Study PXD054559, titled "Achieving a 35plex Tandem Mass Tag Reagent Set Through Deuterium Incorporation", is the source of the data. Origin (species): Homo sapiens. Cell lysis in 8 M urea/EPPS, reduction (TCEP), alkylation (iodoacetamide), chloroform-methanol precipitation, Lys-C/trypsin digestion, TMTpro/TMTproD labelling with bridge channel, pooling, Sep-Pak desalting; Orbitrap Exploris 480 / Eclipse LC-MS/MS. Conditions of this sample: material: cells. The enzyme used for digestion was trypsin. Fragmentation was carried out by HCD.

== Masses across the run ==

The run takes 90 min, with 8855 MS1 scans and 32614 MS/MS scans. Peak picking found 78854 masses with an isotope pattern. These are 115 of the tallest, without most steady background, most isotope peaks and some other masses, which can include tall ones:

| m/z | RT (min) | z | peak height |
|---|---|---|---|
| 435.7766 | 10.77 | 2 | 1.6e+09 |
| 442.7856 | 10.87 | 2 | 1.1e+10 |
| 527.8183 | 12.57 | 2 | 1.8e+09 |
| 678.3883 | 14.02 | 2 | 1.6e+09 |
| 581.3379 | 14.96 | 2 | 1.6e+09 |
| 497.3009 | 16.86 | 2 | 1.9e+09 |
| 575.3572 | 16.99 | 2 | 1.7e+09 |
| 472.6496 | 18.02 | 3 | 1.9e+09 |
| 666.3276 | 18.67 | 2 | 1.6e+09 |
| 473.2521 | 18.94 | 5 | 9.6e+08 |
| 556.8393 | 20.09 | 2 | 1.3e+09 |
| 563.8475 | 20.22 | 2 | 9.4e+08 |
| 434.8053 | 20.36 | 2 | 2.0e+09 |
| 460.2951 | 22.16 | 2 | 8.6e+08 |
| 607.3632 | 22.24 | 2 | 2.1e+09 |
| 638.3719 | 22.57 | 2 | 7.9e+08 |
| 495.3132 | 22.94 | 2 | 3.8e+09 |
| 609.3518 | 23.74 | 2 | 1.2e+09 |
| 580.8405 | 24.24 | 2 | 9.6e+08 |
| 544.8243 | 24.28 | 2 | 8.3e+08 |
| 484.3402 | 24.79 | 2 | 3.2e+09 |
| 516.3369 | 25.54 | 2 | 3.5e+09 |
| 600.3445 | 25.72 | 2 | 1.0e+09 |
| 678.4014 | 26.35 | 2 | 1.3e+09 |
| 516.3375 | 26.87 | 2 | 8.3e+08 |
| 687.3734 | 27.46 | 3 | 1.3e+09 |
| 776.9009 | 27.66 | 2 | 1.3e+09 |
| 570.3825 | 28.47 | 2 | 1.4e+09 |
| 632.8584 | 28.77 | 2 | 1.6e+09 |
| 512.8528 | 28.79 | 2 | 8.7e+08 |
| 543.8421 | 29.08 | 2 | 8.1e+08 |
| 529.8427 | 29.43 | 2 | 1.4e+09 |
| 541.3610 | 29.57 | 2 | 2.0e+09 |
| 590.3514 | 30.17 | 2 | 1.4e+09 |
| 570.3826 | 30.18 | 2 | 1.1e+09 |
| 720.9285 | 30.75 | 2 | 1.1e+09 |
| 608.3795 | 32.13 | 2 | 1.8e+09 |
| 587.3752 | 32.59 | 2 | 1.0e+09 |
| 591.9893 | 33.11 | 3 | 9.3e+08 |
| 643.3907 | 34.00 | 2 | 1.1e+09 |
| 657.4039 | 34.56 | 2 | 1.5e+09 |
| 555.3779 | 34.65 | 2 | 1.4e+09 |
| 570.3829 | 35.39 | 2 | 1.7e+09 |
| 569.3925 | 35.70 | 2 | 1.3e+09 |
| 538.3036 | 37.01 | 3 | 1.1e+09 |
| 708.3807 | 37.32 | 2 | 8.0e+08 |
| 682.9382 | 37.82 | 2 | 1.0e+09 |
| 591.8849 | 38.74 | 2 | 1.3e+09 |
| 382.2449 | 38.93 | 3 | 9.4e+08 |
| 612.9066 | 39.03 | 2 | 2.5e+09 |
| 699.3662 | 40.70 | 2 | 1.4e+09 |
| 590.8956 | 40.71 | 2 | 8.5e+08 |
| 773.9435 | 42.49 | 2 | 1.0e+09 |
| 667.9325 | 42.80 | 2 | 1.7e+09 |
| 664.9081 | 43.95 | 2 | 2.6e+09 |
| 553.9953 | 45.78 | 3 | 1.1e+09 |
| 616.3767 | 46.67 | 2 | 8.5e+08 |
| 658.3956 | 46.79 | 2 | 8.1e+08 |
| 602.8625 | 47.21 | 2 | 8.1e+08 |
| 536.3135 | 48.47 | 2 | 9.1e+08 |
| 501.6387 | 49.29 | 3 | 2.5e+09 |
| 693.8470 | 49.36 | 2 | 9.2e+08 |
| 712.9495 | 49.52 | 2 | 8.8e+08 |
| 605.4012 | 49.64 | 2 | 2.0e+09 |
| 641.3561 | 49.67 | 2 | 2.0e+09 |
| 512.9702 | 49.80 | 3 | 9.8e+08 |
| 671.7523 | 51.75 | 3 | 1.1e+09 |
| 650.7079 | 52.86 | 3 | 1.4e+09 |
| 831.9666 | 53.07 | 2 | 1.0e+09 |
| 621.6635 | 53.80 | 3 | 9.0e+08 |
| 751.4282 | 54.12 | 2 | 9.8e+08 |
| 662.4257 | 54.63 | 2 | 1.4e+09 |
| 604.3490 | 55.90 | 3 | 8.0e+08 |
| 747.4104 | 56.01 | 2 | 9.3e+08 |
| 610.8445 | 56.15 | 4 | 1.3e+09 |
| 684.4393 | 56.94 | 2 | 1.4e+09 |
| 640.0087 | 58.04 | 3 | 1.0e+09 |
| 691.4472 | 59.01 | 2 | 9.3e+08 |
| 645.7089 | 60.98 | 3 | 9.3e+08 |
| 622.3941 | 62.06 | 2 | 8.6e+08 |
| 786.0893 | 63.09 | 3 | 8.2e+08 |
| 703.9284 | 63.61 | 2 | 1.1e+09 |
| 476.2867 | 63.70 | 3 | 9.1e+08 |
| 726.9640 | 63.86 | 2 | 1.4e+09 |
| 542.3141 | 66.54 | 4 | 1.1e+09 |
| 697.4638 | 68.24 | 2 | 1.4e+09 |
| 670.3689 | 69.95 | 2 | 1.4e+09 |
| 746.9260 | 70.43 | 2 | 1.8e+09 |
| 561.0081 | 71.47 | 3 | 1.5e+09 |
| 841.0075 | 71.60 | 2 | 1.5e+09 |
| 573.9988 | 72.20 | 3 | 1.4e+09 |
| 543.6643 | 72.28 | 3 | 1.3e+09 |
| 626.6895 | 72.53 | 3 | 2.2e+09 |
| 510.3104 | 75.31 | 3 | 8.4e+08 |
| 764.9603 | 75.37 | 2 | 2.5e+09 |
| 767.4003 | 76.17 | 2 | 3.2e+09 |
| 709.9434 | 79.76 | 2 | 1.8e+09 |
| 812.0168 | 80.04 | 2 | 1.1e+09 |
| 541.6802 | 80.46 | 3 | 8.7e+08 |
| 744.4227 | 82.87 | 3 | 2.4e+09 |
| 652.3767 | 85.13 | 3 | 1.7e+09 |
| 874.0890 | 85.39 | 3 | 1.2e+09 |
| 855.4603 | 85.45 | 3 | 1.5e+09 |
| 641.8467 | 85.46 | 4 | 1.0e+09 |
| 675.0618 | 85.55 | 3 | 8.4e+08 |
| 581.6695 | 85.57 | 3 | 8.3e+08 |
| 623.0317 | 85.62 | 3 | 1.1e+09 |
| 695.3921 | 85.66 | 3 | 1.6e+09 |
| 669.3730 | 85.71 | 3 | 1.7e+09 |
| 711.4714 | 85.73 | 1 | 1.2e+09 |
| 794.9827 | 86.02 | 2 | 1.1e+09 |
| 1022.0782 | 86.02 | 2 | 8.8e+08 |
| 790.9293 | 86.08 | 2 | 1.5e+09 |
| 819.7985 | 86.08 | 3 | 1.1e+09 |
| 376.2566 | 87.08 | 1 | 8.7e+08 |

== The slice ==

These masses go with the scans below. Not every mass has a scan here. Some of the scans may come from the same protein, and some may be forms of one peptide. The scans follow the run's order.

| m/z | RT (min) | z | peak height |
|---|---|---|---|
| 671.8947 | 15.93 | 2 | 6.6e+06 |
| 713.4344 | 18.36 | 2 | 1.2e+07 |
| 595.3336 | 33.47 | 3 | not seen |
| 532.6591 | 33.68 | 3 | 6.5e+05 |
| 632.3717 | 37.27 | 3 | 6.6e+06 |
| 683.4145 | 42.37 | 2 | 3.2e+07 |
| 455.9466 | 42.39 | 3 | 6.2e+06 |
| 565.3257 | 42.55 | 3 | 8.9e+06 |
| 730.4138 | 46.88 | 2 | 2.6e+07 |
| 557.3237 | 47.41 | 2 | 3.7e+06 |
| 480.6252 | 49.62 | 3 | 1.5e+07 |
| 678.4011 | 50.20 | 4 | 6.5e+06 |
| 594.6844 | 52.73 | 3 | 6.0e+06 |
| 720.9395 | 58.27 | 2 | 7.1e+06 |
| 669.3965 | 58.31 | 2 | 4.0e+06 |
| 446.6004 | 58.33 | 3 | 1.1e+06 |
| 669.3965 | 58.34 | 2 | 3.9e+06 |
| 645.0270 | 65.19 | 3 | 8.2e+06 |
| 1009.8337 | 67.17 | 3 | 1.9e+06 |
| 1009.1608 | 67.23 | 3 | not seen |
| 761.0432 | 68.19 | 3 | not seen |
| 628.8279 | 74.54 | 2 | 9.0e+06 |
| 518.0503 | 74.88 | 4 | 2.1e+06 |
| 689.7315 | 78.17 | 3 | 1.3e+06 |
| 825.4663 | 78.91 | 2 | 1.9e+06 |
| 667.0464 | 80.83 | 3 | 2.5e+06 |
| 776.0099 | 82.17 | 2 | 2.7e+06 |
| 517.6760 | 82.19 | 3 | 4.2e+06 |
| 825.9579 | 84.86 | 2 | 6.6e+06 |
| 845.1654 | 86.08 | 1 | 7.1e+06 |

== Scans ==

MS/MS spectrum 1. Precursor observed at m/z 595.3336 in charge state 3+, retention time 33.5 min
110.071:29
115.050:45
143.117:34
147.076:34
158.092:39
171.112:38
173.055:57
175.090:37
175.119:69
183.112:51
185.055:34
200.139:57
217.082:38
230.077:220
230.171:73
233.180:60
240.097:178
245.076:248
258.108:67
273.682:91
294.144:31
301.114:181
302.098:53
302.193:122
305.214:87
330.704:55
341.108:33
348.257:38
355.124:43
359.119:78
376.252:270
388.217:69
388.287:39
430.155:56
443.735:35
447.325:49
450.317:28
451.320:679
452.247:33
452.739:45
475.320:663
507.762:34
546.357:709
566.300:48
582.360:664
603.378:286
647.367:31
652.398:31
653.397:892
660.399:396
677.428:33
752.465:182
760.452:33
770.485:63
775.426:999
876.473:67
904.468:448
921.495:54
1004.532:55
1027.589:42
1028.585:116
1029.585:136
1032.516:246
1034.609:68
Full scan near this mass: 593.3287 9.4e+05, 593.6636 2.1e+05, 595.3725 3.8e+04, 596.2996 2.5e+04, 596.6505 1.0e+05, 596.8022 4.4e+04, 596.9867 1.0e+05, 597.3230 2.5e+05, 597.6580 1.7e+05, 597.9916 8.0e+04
Likeliest peptide: (+304.21)-AVAGGDEQVAMK(+304.21), probability 99%
Source protein: RanBP-type and C3HC4-type zinc finger-containing protein 1 (RBCK1, Q9BYM8)
Identified fragments:
y1: 451.320
y2: 582.360
y3: 653.397
y4: 752.465
b1: 376.252
b2: 475.320
b3: 546.357
b4: 603.378
b5: 660.399
b6: 775.426
b7: 904.468
a1: 348.257
a2: 447.325
a7: 876.473
internal GG: 115.050
internal VA-28: 143.117
internal VA: 171.112
internal GD: 173.055
internal DE-28: 217.082
internal GGD: 230.077
internal EQ-18: 240.097
internal DE: 245.076
internal EQ: 258.108
internal AGGD: 301.114
internal GDE: 302.098
internal GGDE: 359.119
internal GDEQ: 430.155
tag ion: 305.214

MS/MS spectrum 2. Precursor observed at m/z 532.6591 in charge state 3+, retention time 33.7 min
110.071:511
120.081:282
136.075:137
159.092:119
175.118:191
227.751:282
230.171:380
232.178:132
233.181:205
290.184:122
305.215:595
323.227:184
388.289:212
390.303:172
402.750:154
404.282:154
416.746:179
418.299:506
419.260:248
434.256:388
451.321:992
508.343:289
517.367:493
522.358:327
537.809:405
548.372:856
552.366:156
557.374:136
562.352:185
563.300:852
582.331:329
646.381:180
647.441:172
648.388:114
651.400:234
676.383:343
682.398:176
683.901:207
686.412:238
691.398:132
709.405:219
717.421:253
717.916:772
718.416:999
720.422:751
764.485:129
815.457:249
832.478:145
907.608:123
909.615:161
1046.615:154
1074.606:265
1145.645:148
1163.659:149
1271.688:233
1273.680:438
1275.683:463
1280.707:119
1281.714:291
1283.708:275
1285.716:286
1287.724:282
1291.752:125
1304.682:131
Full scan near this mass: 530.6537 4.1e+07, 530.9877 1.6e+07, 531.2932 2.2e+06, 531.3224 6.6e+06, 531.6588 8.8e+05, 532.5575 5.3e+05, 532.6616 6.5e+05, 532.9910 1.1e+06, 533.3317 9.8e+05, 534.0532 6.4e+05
Likeliest peptide: (+304.21)-RLEELEAK(+304.21), probability 90%
Source protein: Eukaryotic translation initiation factor 5B (EIF5B, O60841)
Identified fragments:
y1: 451.321
y2: 522.358
y3: 651.400
y4: 764.485
b4: 832.478
b4^2: 416.746
b6: 1074.606
b6^2: 537.809
b7: 1145.645
b2-17: 557.374
b3-17: 686.412
b4-17: 815.457
a6: 1046.615
tag ion: 305.215

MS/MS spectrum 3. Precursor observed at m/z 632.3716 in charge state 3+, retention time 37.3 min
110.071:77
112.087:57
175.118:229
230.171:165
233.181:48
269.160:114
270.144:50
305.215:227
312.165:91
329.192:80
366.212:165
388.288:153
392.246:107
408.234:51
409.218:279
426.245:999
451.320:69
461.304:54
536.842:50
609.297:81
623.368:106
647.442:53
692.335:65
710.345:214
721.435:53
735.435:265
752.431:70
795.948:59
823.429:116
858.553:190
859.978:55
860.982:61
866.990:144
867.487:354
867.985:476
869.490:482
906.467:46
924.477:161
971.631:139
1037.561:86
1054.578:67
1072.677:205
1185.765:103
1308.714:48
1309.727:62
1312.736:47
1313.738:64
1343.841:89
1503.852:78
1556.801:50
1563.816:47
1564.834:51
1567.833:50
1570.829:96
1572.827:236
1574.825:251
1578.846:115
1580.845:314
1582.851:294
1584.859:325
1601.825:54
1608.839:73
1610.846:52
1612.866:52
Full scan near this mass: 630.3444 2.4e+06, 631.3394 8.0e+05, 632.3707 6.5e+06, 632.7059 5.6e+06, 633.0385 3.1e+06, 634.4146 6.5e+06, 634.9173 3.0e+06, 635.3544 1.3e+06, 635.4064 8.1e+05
Likeliest peptide: (+304.21)-SC(+57.02)GTLTLK(+304.21)PPGR, probability 99%
Source protein: Importin-4 (IPO4, Q8TEX9)
Identified fragments:
y1: 175.118
y3: 329.192
y4: 426.245
y5: 858.553
y6: 971.631
y7: 1072.677
y7^2: 536.842
y8: 1185.765
y10: 1343.841
y11: 1503.852
y11^2: 752.431
b1: 392.246
b3: 609.297
b4: 710.345
b5: 823.429
b6: 924.477
b7: 1037.561
b8^2: 735.435
y3-17: 312.165
y4-18: 408.234
y4-17: 409.218
b4-18: 692.335
b6-18: 906.467
internal TLK(+304.21): 647.442
Imm-R-17: 112.087
tag ion: 305.215

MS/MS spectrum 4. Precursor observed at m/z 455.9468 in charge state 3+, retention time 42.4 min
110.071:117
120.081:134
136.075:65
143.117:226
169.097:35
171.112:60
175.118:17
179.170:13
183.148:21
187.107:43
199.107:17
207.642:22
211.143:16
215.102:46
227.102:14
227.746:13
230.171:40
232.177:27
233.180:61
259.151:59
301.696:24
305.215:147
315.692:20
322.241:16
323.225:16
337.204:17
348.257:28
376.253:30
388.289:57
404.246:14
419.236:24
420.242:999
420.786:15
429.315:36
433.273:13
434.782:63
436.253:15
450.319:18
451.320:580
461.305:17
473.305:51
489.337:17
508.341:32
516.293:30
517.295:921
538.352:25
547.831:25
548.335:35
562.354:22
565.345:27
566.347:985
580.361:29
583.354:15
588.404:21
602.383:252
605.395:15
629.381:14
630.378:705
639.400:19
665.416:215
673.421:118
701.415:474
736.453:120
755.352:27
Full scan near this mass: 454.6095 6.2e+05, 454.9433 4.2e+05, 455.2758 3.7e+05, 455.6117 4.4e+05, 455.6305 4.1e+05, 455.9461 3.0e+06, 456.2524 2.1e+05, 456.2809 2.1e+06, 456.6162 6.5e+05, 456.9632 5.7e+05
Likeliest peptide: (+304.21)-DPLAVDK(+304.21), probability 99%
Source protein: Protein S100-A10 (S100A10, P60903)
Identified fragments:
y1: 451.320
y2: 566.347
y3: 665.416
y4: 736.453
b1: 420.242
b2: 517.295
b3: 630.378
b4: 701.415
y2-18: 548.335
a3: 602.383
a4: 673.421
internal AV-28: 143.117
internal AV: 171.112
internal PL-28: 183.148
internal VD-28: 187.107
internal PL: 211.143
internal VD: 215.102
tag ion: 305.215

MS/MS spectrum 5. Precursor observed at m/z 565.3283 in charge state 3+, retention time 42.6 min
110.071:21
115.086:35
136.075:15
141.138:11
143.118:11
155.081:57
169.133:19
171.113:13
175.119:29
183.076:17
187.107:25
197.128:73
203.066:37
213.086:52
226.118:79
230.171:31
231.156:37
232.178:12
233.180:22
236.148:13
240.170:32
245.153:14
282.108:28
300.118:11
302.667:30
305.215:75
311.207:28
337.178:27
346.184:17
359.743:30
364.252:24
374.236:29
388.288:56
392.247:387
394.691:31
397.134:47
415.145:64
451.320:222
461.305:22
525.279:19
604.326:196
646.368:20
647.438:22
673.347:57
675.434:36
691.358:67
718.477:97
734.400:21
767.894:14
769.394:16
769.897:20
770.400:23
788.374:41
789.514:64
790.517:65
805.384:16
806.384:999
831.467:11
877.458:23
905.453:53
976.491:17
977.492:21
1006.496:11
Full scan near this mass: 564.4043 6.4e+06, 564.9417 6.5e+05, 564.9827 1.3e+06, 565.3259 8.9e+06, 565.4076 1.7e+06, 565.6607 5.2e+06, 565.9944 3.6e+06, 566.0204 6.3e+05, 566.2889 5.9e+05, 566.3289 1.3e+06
Likeliest peptide: (+304.21)-SPDSDVAAT(-18.01)LK(+304.21), probability 85%
Source protein: Eukaryotic translation initiation factor 5B (EIF5B, O60841)
Identified fragments:
y1: 451.320
y3: 647.438
y4: 718.477
y4^2: 359.743
y5: 789.514
b1: 392.247
b3: 604.326
b4: 691.358
b5: 806.384
b6: 905.453
b7: 976.491
b4-18: 673.347
b5-18: 788.374
a1: 364.252
a2: 461.305
a6: 877.458
internal VA-28: 143.118
internal AT(-18.01): 155.081
internal T(-18.01)L-28: 169.133
internal VA: 171.113
internal T(-18.01)L: 197.128
internal DS: 203.066
internal PD: 213.086
internal AAT(-18.01): 226.118
internal PDS-18: 282.108
internal PDS: 300.118
internal PDSD: 415.145
tag ion: 305.215
y5 isotope: 790.517
b7 isotope: 977.492

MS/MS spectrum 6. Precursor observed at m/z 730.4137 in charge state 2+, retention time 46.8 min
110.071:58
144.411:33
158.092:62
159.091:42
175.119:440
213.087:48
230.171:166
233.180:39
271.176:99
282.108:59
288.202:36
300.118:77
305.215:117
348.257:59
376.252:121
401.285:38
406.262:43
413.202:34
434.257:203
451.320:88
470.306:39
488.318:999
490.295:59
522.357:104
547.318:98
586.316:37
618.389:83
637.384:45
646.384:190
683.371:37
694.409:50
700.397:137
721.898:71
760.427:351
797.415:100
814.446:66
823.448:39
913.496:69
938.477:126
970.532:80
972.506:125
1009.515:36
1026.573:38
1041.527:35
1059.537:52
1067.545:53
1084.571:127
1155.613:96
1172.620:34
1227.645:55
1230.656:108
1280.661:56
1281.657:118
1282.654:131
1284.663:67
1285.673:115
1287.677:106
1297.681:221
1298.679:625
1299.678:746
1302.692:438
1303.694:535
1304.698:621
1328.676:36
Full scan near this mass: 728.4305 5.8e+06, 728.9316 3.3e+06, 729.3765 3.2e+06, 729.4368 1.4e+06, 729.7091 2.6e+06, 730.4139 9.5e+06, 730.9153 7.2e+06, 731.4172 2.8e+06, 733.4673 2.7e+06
Likeliest peptide: (+304.21)-ANGVNPDSLLR, probability 99%
Source protein: Integrator complex subunit 2 (INTS2, Q9H0H0)
Identified fragments:
y1: 175.119
y2: 288.202
y3: 401.285
y4: 488.318
y6: 700.397
y7: 814.446
y8: 913.496
y9: 970.532
y10: 1084.571
b1: 376.252
b2: 490.295
b3: 547.318
b4: 646.384
b5: 760.427
b7: 972.506
b8: 1059.537
b9: 1172.620
y1-17: 158.092
y2-17: 271.176
y4-18: 470.306
y5-17: 586.316
y6-17: 683.371
y7-17: 797.415
y10-17: 1067.545
b8-18: 1041.527
a1: 348.257
a4: 618.389
prec-17^2: 721.898
internal PD: 213.087
internal PDS-18: 282.108
internal PDS: 300.118
internal PDSL: 413.202
tag ion: 305.215

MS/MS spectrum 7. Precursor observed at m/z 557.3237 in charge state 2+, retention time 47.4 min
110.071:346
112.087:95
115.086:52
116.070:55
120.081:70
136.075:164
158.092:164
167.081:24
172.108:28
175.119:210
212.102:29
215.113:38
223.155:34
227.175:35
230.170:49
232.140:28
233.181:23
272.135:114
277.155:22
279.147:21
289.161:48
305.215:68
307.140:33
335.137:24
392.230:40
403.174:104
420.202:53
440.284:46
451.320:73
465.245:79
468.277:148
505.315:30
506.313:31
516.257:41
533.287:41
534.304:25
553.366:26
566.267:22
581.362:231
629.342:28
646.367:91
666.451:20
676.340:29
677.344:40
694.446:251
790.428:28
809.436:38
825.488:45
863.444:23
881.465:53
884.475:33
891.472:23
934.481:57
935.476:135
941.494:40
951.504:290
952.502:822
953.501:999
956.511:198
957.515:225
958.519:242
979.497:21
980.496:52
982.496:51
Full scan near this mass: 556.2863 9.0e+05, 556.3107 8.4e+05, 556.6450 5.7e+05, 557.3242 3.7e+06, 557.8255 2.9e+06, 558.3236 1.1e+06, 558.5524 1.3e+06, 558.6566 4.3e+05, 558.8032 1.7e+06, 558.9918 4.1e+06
Likeliest peptide: (+304.21)-YLLMGGR, probability 99%
Source protein: NFX1-type zinc finger-containing protein 1 (ZNFX1, Q9P2E3)
Identified fragments:
y1: 175.119
y2: 232.140
y3: 289.161
y4: 420.202
y5: 533.287
y6: 646.367
b1: 468.277
b2: 581.362
b3: 694.446
b4: 825.488
y1-17: 158.092
y2-17: 215.113
y3-17: 272.135
y4-17: 403.174
y5-17: 516.257
y6-17: 629.342
a1: 440.284
a2: 553.366
a3: 666.451
Imm-R-17: 112.087
Imm-Y: 136.075
tag ion: 305.215

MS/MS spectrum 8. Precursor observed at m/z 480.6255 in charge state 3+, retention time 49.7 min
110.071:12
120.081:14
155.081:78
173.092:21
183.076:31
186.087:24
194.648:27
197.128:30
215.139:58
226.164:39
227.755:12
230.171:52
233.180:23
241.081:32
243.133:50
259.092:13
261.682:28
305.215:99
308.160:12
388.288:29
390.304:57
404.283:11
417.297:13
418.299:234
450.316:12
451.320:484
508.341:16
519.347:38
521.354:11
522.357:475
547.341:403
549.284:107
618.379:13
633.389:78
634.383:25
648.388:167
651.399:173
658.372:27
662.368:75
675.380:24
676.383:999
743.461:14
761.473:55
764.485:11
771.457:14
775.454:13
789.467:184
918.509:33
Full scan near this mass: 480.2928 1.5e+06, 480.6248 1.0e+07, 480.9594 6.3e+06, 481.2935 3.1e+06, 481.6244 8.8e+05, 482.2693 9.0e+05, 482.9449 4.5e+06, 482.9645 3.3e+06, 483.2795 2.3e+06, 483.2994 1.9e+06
Against scan 2, this peptide measures about 156.10 Da lighter. Shared peaks include scan 2's y1, y2, y3 and y4. Moved by the same mass: that scan's b4 to 676.383 (b3 here), b6 to 918.509 (b5 here).
Likeliest peptide: (+304.21)-LEELEAK(+304.21), probability 60%; alternatively (+304.21)-LEEIEAK(+304.21), probability 40%
These differ only by I and L, which have the same mass.
Source protein: Eukaryotic translation initiation factor 5B (EIF5B, O60841) (or a close relative)
Identified fragments, assuming the first:
y1: 451.320
y1^2: 226.164
y2: 522.357
y2^2: 261.682
y3: 651.399
y4: 764.485
b1: 418.299
b2: 547.341
b3: 676.383
b4: 789.467
b5: 918.509
y3-18: 633.389
b3-18: 658.372
b4-18: 771.457
a1: 390.304
a2: 519.347
a3: 648.388
a4: 761.473
internal EL-28: 215.139
internal EE-18: 241.081
internal EL: 243.133
internal EE: 259.092
tag ion: 305.215

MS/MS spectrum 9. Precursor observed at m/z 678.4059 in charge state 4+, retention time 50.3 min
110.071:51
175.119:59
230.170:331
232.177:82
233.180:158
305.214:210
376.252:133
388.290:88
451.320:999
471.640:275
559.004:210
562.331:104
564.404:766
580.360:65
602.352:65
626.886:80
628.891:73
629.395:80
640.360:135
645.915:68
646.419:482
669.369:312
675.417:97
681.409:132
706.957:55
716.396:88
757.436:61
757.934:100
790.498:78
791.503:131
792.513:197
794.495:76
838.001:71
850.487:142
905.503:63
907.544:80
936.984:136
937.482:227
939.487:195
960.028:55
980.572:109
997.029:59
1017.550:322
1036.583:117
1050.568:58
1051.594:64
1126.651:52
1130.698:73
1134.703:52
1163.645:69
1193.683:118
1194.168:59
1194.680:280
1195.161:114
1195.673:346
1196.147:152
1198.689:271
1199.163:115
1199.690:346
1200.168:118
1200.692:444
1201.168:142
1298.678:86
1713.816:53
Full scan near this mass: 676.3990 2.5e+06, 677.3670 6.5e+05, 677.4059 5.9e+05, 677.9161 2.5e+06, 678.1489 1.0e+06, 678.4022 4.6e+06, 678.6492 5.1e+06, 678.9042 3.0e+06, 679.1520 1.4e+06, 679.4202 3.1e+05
Likeliest peptide: (+304.21)-K(+304.21)K(+304.21)QDFDEDDILK(+304.21), probability 90%
Source protein: Eukaryotic translation initiation factor 5B (EIF5B, O60841)
Identified fragments:
y1: 451.320
y2: 564.404
y4: 792.513
y5: 907.544
y6: 1036.583
y8: 1298.678
b4^2: 706.957
b4^3: 471.640
b6^2: 838.001
b6^3: 559.004
b8^3: 640.360
b9^2: 1017.550
b10^3: 716.396
tag ion: 305.214

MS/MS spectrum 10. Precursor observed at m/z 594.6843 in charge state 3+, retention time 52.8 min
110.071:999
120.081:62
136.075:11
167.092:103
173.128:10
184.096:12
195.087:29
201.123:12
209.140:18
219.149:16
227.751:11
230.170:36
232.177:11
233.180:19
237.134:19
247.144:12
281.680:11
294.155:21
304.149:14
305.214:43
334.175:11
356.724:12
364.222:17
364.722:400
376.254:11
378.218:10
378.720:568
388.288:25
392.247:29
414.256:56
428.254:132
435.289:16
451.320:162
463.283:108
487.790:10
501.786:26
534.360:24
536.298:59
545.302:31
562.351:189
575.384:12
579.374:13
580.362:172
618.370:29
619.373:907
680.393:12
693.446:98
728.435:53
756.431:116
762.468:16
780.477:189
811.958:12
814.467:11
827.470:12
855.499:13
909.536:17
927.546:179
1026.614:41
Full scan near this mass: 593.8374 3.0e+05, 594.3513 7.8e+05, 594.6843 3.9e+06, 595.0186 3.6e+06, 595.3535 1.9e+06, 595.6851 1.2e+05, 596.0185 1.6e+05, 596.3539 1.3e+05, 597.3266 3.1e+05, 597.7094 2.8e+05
Likeliest peptide: (+304.21)-SAVGHVFSLEK(+304.21), probability 99%
Source protein: Protein virilizer homolog (VIRMA, Q69YN4)
Identified fragments:
y1: 451.320
y2: 580.362
y3: 693.446
y4: 780.477
y5: 927.546
y6: 1026.614
b1: 392.247
b2: 463.283
b3: 562.351
b4: 619.373
b5: 756.431
b5^2: 378.720
b6: 855.499
b6^2: 428.254
b7^2: 501.786
b8^2: 545.302
y2-18^2: 281.680
y4-18: 762.468
y5-18: 909.536
b8-18^2: 536.298
a2: 435.289
a3: 534.360
a5: 728.435
internal GH-28: 167.092
internal SL-28: 173.128
internal GH: 195.087
internal SL: 201.123
internal HV-28: 209.140
internal VF-28: 219.149
internal HV: 237.134
internal VF: 247.144
internal VGH: 294.155
internal VFS: 334.175
Imm-H: 110.071
Imm-F: 120.081
tag ion: 305.214

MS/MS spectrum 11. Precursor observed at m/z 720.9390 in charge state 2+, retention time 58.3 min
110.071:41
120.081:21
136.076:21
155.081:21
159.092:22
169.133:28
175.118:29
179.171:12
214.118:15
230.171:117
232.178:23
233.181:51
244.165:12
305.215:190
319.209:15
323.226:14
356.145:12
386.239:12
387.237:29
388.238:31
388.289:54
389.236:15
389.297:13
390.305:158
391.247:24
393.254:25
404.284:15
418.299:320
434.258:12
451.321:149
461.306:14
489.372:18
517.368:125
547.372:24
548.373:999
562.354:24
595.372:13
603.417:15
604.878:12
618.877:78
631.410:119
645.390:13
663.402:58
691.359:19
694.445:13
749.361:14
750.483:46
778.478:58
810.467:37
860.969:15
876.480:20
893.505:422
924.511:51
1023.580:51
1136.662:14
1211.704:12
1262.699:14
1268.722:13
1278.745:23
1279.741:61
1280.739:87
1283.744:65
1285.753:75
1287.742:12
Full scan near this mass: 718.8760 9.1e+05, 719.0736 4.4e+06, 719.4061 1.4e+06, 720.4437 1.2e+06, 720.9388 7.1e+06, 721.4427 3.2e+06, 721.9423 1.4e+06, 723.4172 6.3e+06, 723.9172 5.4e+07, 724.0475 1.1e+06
Likeliest peptide: (+304.21)-IVNFDPK(+304.21), probability 85%; alternatively (+304.21)-LVNFDPK(+304.21), probability 10%
These differ only by I and L, which have the same mass.
Source protein: Glycosyltransferase 8 domain-containing protein 1 (GLT8D1, Q68CQ7) (or a close relative)
Identified fragments, assuming the first:
y1: 451.321
y2: 548.373
y3: 663.402
y4: 810.467
y5: 924.511
y6: 1023.580
b1: 418.299
b2: 517.368
b3: 631.410
b4: 778.478
b5: 893.505
y3-18: 645.390
b5-17: 876.480
a1: 390.305
a2: 489.372
a3: 603.417
a4: 750.483
internal VN: 214.118
Imm-F: 120.081
tag ion: 305.215

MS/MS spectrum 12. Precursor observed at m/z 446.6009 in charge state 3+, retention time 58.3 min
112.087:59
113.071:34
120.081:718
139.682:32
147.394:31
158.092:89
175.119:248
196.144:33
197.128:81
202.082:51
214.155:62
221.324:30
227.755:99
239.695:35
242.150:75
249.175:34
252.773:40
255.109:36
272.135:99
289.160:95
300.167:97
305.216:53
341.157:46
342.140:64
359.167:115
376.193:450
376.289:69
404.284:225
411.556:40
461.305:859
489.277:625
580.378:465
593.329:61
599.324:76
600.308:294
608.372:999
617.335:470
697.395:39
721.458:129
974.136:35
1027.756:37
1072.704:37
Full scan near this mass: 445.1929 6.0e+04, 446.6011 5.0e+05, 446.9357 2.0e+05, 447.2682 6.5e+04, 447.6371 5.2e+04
Likeliest peptide: (+304.21)-VGFLQISNR, probability 99%
Source protein: NFX1-type zinc finger-containing protein 1 (ZNFX1, Q9P2E3)
Identified fragments:
y1: 175.119
y2: 289.160
y3: 376.193
y4: 489.277
y5: 617.335
b1: 404.284
b2: 461.305
b3: 608.372
b4: 721.458
y1-17: 158.092
y2-17: 272.135
y3-17: 359.167
y5-18: 599.324
y5-17: 600.308
y5-18^2: 300.167
a1: 376.289
a3: 580.378
internal SN: 202.082
internal LQ-28: 214.155
internal LQ: 242.150
Imm-R-17: 112.087
Imm-F: 120.081
tag ion: 305.216

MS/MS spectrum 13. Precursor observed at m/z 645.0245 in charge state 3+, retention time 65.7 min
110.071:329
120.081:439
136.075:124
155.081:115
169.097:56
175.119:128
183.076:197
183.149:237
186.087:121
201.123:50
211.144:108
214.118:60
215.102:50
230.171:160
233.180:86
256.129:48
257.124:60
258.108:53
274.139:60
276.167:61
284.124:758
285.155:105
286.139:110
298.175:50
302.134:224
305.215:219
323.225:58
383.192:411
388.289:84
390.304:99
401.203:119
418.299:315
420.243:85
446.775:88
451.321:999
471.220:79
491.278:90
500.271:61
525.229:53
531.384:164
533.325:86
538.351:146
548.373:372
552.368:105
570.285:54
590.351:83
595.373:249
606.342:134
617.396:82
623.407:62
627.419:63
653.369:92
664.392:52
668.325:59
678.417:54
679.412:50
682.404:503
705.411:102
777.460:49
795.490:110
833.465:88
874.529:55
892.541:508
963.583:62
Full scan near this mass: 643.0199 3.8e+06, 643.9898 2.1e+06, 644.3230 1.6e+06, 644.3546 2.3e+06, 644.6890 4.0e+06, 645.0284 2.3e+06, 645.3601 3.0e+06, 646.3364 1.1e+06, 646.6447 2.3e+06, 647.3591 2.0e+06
Likeliest peptide: (+42.01)-SATVVDAVNAAPLSGSK(+304.21), probability 99%
Source protein: Pre-mRNA-splicing factor SLU7 (SLU7, O95391)
Identified fragments:
y1: 451.321
y2: 538.351
y3: 595.373
y4: 682.404
y5: 795.490
y6: 892.541
y6^2: 446.775
y7: 963.583
b3: 302.134
b4: 401.203
b5: 500.271
y4-18: 664.392
y6-18: 874.529
b2-18: 183.076
b3-18: 284.124
b4-18: 383.192
b7-18: 668.325
a3: 274.139
internal AP: 169.097
internal PL-28: 183.149
internal NA: 186.087
internal TV: 201.123
internal PL: 211.144
internal VN: 214.118
internal VD: 215.102
internal NAA: 257.124
internal AVN: 285.155
internal VDA: 286.139
internal PLS: 298.175
tag ion: 305.215

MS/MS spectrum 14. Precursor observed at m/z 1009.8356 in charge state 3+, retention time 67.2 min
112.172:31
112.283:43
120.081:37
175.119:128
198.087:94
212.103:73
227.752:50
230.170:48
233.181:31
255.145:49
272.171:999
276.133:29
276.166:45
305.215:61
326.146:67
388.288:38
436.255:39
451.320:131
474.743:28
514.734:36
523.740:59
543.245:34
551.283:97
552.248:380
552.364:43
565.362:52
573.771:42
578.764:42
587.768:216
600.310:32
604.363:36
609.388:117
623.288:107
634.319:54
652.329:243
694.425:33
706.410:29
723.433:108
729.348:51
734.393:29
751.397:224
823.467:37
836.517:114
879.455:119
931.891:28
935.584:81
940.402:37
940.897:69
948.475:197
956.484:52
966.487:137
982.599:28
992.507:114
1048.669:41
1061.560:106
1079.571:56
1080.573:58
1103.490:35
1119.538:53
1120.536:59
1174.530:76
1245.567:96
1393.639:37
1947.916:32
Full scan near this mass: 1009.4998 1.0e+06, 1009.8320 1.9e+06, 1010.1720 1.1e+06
Likeliest peptide: (+304.21)-MDTVQSIPNNSTNSLYNLEVNDPR selected as M+2, probability 90%
Source protein: Serine/threonine-protein phosphatase 2A regulatory subunit B'' subunit alpha (PPP2R3A, Q06190)
Identified fragments:
y1: 175.119
y2: 272.171
y5: 600.310
y6: 729.348
y8: 956.484
y9: 1119.538
b1: 436.255
b2: 551.283
b3: 652.329
b4: 751.397
b5: 879.455
b6: 966.487
b7: 1079.571
y2-17: 255.145
b3-18: 634.319
b6-18: 948.475
b7-18: 1061.560
internal PN: 212.103
internal PNN: 326.146
tag ion: 305.215
b7 isotope: 1080.573
y9 isotope: 1120.536

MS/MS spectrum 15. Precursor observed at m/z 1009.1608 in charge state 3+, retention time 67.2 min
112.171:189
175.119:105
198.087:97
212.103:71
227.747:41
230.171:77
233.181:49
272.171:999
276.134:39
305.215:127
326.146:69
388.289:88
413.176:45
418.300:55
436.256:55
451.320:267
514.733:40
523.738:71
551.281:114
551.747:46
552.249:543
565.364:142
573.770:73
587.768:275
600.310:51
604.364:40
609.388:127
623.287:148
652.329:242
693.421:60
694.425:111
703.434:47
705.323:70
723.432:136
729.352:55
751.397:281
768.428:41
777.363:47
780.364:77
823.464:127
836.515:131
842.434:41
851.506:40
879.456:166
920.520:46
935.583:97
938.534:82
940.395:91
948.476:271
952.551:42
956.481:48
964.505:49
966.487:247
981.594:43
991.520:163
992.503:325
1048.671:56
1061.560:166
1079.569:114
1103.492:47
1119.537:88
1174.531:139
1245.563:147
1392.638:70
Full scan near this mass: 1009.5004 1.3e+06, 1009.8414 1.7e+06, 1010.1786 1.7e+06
Likeliest peptide: (+304.21)-MDTVQSIPNNSTNSLYNLEVNDPR, probability 90%
Source protein: Serine/threonine-protein phosphatase 2A regulatory subunit B'' subunit alpha (PPP2R3A, Q06190)
Identified fragments:
y1: 175.119
y2: 272.171
y5: 600.310
y6: 729.352
y7: 842.434
y8: 956.481
y9: 1119.537
b1: 436.256
b2: 551.281
b3: 652.329
b4: 751.397
b5: 879.456
b6: 966.487
b7: 1079.569
b6-18: 948.476
b7-18: 1061.560
internal PNN: 326.146
internal PNNS: 413.176
tag ion: 305.215

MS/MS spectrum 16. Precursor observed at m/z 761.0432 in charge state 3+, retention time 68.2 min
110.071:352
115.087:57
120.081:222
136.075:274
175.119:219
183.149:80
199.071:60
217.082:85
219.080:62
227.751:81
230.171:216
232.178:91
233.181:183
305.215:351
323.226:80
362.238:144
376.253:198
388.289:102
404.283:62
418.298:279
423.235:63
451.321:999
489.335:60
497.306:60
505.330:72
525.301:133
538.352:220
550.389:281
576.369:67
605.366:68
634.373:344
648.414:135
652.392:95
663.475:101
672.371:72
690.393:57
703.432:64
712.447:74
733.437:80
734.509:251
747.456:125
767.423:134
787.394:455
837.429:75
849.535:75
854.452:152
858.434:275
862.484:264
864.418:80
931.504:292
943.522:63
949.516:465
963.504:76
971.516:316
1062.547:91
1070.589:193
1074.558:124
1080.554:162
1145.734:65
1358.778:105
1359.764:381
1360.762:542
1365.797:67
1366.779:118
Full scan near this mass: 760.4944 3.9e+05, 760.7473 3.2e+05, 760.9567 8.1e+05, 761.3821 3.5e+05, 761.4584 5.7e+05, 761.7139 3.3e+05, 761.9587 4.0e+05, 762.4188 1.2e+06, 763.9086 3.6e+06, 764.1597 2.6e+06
Likeliest peptide: (+304.21)-ISELDSMMSESDNSK(+304.21), probability 99%
Source protein: ORC ubiquitin ligase 1 (OBI1, Q5W0B1)
Identified fragments:
y1: 451.321
y2: 538.352
y3: 652.392
y4: 767.423
y5: 854.452
b1: 418.298
b2: 505.330
b3: 634.373
b4: 747.456
b5: 862.484
b6: 949.516
b7: 1080.554
y5-17: 837.429
b6-18: 931.504
b7-18: 1062.547
tag ion: 305.215
Likely co-fragmented peptide: (+304.21)-GYFDALVK(+304.21) (2+), giving b2 525.301, y2 550.389, y3 663.475, b3 672.371, y4 734.509, b4 787.394, y5 849.535, b5 858.434, b6 971.516, b7 1070.589

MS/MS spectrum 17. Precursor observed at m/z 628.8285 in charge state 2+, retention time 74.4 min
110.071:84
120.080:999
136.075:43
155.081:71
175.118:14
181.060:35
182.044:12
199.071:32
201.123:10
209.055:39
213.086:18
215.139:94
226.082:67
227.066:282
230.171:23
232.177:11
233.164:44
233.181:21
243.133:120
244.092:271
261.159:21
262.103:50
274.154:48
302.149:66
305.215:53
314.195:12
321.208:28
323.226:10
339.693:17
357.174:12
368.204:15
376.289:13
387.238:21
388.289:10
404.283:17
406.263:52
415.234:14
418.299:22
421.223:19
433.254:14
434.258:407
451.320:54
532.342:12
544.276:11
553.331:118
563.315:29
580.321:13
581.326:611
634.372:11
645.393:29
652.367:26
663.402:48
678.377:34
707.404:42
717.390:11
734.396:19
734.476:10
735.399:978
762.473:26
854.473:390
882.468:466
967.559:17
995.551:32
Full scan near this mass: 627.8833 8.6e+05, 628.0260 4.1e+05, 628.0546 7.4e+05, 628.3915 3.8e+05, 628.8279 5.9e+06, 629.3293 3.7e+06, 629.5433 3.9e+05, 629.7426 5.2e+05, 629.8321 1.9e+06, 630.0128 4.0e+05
Likeliest peptide: (+304.21)-EFPGFLEN, probability 98%
Source protein: Protein S100-A10 (S100A10, P60903)
Identified fragments:
y2: 262.103
b1: 434.258
b2: 581.326
b3: 678.377
b4: 735.399
b5: 882.468
b6: 995.551
y2-18: 244.092
y3-18: 357.174
b2-18: 563.315
b4-18: 717.390
a1: 406.263
a2: 553.331
a4: 707.404
a5: 854.473
a6: 967.559
internal PG: 155.081
internal LE-28: 215.139
internal FL-28: 233.164
internal LE: 243.133
internal FL: 261.159
internal FPG: 302.149
internal PGFL: 415.234
internal PGFLE: 544.276
Imm-F: 120.080
tag ion: 305.215

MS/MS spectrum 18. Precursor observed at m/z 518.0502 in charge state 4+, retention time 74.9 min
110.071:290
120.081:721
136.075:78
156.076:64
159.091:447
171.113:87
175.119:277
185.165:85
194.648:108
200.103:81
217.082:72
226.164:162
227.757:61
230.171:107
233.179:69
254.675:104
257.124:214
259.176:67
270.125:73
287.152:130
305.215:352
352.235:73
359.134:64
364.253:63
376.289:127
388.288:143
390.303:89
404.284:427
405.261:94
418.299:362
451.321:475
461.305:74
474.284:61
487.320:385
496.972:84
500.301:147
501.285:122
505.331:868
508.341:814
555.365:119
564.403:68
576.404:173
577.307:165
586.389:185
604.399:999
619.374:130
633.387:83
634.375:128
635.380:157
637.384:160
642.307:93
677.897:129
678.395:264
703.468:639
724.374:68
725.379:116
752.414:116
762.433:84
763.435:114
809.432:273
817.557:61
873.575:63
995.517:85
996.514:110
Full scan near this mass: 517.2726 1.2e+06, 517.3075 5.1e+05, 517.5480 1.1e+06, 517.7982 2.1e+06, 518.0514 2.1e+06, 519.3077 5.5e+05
Likeliest peptide: (+304.21)-VTVVLGAQWGDEGK(+304.21) selected as M+2, probability 99%
Source protein: Adenylosuccinate synthetase isozyme 2 (ADSS2, P30520) (or a close relative)
Identified fragments:
y1: 451.321
y1^2: 226.164
y2: 508.341
y2^2: 254.675
y3: 637.384
y4: 752.414
y5: 809.432
y6: 995.517
b1: 404.284
b2: 505.331
b3: 604.399
b4: 703.468
b6: 873.575
y3-18: 619.374
b2-18: 487.320
b3-18: 586.389
a1: 376.289
a3: 576.404
internal LG: 171.113
internal AQ: 200.103
internal GAQ: 257.124
internal WGD: 359.134
Imm-W: 159.091
tag ion: 305.215
y6 isotope: 996.514

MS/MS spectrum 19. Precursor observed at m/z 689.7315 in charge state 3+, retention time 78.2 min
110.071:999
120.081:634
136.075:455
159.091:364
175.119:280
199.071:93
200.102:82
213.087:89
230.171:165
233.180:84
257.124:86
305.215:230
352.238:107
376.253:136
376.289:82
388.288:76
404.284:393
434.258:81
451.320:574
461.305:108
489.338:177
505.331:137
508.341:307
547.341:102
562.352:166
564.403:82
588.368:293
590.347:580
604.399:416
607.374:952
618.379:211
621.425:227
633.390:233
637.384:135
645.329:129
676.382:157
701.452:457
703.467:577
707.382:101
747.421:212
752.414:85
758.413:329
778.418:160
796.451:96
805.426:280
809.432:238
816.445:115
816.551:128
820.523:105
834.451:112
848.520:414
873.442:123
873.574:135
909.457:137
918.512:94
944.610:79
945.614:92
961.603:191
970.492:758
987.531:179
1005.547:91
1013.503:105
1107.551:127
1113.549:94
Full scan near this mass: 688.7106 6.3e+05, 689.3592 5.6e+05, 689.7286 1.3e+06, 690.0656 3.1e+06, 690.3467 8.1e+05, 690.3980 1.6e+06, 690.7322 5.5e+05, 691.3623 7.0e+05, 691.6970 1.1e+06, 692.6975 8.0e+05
Likeliest peptide: (+304.21)-VTVVLGAQWGDEGK(+304.21), probability 99%
Source protein: Adenylosuccinate synthetase isozyme 2 (ADSS2, P30520) (or a close relative)
Identified fragments:
y1: 451.320
y2: 508.341
y3: 637.384
y4: 752.414
y5: 809.432
b1: 404.284
b2: 505.331
b3: 604.399
b4: 703.467
b5: 816.551
b6: 873.574
b7: 944.610
a1: 376.289
internal GAQ: 257.124
Imm-W: 159.091
tag ion: 305.215
b7 isotope: 945.614

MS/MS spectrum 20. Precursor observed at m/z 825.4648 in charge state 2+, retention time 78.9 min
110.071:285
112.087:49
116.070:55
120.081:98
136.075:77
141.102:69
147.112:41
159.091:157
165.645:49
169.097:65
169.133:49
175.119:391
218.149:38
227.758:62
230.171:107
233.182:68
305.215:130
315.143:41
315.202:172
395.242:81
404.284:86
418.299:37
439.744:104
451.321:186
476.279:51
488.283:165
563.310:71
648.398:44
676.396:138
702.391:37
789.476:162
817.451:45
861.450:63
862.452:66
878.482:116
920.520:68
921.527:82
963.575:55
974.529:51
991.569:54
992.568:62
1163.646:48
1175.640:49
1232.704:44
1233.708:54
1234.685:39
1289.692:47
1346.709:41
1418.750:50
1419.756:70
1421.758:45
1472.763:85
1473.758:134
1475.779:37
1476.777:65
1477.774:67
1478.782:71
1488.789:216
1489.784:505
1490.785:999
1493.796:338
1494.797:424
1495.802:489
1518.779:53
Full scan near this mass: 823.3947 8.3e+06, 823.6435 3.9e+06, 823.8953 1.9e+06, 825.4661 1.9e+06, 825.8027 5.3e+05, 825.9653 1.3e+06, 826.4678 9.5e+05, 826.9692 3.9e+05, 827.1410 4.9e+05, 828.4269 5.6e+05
Likeliest peptide: (+304.21)-GNSIIMLEALER, probability 90%
Source protein: Putative small nuclear ribonucleoprotein G-like protein 15 (SNRPGP15, A8MWD9) (or a close relative)
Identified fragments:
y1: 175.119
y4: 488.283
y7: 861.450
y8: 974.529
b2: 476.279
b3: 563.310
b4: 676.396
b5: 789.476
b6: 920.520
a4: 648.398
Imm-R-17: 112.087
tag ion: 305.215
y7 isotope: 862.452

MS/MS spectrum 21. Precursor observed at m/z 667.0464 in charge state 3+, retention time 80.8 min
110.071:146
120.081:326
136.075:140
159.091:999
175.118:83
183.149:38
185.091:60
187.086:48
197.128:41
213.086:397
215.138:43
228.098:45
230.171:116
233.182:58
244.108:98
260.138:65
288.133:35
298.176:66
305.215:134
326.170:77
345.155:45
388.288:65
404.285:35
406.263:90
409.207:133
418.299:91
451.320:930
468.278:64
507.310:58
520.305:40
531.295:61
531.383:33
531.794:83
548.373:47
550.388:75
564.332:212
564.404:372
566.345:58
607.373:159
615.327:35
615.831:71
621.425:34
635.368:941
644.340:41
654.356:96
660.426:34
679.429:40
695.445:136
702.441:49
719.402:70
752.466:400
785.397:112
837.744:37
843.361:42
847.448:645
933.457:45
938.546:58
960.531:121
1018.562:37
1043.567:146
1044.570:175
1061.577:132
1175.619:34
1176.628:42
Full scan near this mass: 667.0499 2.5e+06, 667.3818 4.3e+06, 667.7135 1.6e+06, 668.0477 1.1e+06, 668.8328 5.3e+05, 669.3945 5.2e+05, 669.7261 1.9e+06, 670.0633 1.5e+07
Likeliest peptide: (+304.21)-TTGAPDITWGMLK(+304.21), probability 99%
Source protein: Periphilin-1 (PPHLN1, Q8NEY8)
Identified fragments:
y1: 451.320
y2: 564.404
y3: 695.445
y4: 752.466
y5: 938.546
y6^2: 520.305
b1: 406.263
b2: 507.310
b3: 564.332
b4: 635.368
b6: 847.448
b7: 960.531
b8: 1061.577
b8-18: 1043.567
a4: 607.373
internal PD-28: 185.091
internal IT-18: 197.128
internal PD: 213.086
internal IT: 215.138
internal WG: 244.108
internal TW-28: 260.138
internal TW: 288.133
internal PDI: 326.170
internal TWG: 345.155
Imm-W: 159.091
tag ion: 305.215
b8-18 isotope: 1044.570

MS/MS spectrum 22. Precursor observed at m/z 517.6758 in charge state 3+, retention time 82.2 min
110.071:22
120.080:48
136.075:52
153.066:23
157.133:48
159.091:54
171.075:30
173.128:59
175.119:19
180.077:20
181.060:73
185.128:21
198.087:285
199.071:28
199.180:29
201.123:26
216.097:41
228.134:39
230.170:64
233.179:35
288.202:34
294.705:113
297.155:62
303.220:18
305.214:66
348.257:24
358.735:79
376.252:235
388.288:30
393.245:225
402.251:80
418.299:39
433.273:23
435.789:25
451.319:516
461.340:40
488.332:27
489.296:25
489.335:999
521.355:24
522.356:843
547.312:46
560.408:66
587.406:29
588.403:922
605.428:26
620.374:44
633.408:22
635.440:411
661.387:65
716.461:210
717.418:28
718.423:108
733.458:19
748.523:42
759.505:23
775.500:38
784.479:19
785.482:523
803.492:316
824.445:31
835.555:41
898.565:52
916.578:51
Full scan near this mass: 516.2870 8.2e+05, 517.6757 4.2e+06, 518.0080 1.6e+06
Likeliest peptide: (+304.21)-ALVQSLLAK(+304.21), probability 99%
Source protein: ADP-ribosylhydrolase ARH3 (ADPRS, Q9NX46)
Identified fragments:
y1: 451.319
y2: 522.356
y3: 635.440
y4: 748.523
y5: 835.555
b1: 376.252
b2: 489.335
b3: 588.403
b4: 716.461
b5: 803.492
b6: 916.578
b5-18: 785.482
b6-18: 898.565
a1: 348.257
a2: 461.340
a3: 560.408
a5: 775.500
internal LA-28: 157.133
internal SL-28: 173.128
internal LA: 185.128
internal QS-18: 198.087
internal SL: 201.123
internal QS: 216.097
internal VQ: 228.134
tag ion: 305.214

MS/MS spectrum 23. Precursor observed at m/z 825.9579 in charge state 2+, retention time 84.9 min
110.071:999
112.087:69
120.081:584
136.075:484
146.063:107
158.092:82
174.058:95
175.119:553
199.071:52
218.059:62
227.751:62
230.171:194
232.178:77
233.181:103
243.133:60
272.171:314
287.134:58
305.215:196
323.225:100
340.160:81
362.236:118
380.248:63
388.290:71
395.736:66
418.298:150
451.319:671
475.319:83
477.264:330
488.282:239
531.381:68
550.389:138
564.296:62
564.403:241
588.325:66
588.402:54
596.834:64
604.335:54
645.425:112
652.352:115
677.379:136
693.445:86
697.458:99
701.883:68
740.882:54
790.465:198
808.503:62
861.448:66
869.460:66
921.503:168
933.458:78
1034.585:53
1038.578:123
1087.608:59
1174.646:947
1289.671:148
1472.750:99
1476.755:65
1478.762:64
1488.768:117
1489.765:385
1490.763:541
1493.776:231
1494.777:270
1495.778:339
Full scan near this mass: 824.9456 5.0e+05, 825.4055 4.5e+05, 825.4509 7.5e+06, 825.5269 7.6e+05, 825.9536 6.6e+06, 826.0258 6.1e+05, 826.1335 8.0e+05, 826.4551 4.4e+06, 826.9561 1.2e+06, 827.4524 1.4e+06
Relative to scan 20, the neutral mass is about 0.99 Da heavier. Shared peaks include that scan's y1, y4 and y7. Shifted by that mass: that scan's b2 to 477.264, b3 to 564.296, b4 to 677.379, b5 to 790.465, b6 to 921.503.
Likeliest peptide: (+304.21)-GN(+0.98)SIIMLEALER, probability 99%
Source protein: Putative small nuclear ribonucleoprotein G-like protein 15 (SNRPGP15, A8MWD9) (or a close relative)
Identified fragments:
y1: 175.119
y4: 488.282
y7: 861.448
y9: 1087.608
y10: 1174.646
y11: 1289.671
b1: 362.236
b2: 477.264
b3: 564.296
b4: 677.379
b5: 790.465
b6: 921.503
b7: 1034.585
y1-17: 158.092
y2-17: 287.134
Imm-R-17: 112.087
tag ion: 305.215

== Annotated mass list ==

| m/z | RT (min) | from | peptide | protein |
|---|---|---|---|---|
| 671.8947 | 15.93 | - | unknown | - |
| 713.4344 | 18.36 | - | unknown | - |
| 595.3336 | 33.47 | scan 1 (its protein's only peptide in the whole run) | (+304.21)-AVAGGDEQVAMK(+304.21) | RBCK1 (rests on one peptide) |
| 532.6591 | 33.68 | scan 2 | (+304.21)-RLEELEAK(+304.21) | EIF5B |
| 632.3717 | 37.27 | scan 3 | (+304.21)-SC(+57.02)GTLTLK(+304.21)PPGR | IPO4 |
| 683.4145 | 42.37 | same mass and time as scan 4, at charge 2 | (+304.21)-DPLAVDK(+304.21) | S100A10 |
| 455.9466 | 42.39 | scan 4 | (+304.21)-DPLAVDK(+304.21) | S100A10 |
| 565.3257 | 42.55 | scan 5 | (+304.21)-SPDSDVAAT(-18.01)LK(+304.21) | EIF5B |
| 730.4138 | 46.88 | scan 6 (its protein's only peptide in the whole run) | (+304.21)-ANGVNPDSLLR | INTS2 (rests on one peptide) |
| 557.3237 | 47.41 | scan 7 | (+304.21)-YLLMGGR | ZNFX1 |
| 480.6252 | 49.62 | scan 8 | (+304.21)-LEELEAK(+304.21) (I or L uncertain) | EIF5B (or a close relative) |
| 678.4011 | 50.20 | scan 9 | (+304.21)-K(+304.21)K(+304.21)QDFDEDDILK(+304.21) | EIF5B |
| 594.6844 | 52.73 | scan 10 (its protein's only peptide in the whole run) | (+304.21)-SAVGHVFSLEK(+304.21) | VIRMA (rests on one peptide) |
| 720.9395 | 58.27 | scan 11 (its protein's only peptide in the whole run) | (+304.21)-IVNFDPK(+304.21) | GLT8D1 (or a close relative) (rests on one peptide) |
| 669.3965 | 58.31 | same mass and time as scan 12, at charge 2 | (+304.21)-VGFLQISNR | ZNFX1 |
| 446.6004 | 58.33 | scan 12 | (+304.21)-VGFLQISNR | ZNFX1 |
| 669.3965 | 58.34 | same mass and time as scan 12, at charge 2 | (+304.21)-VGFLQISNR | ZNFX1 |
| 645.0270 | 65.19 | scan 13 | (+42.01)-SATVVDAVNAAPLSGSK(+304.21) | SLU7 |
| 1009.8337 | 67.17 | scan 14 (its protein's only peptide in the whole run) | (+304.21)-MDTVQSIPNNSTNSLYNLEVNDPR selected as M+2 | PPP2R3A (rests on one peptide) |
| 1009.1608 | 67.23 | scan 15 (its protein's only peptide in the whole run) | (+304.21)-MDTVQSIPNNSTNSLYNLEVNDPR | PPP2R3A (rests on one peptide) |
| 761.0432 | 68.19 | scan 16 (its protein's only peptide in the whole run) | (+304.21)-ISELDSMMSESDNSK(+304.21) | OBI1 (rests on one peptide) |
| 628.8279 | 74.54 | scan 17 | (+304.21)-EFPGFLEN | S100A10 |
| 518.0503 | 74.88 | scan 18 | (+304.21)-VTVVLGAQWGDEGK(+304.21) selected as M+2 | ADSS2 (or a close relative) |
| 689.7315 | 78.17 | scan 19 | (+304.21)-VTVVLGAQWGDEGK(+304.21) | ADSS2 (or a close relative) |
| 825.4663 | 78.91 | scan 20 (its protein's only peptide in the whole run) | (+304.21)-GNSIIMLEALER | SNRPGP15 (or a close relative) (rests on one peptide) |
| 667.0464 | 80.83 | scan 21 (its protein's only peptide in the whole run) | (+304.21)-TTGAPDITWGMLK(+304.21) | PPHLN1 (rests on one peptide) |
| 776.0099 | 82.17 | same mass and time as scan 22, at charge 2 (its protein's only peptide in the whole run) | (+304.21)-ALVQSLLAK(+304.21) | ADPRS (rests on one peptide) |
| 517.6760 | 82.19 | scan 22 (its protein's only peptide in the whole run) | (+304.21)-ALVQSLLAK(+304.21) | ADPRS (rests on one peptide) |
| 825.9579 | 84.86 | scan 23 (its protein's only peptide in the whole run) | (+304.21)-GN(+0.98)SIIMLEALER | SNRPGP15 (or a close relative) (rests on one peptide) |
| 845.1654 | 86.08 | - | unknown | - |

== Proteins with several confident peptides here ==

- Scans 2, 5, 8 and 9: 4 peptides of Eukaryotic translation initiation factor 5B (EIF5B, O60841). These scans cover residues 49-60, 368-375 and 767-777 of its 1220 residues. 1 of the peptides could also come from a close relative.
- Scans 4 and 17: 2 peptides of Protein S100-A10 (S100A10, P60903). These scans cover residues 38-45 and 48-54 of its 97 residues.
- Scans 7 and 12: 2 peptides of NFX1-type zinc finger-containing protein 1 (ZNFX1, Q9P2E3). These scans cover residues 548-554 and 1208-1216 of its 1918 residues.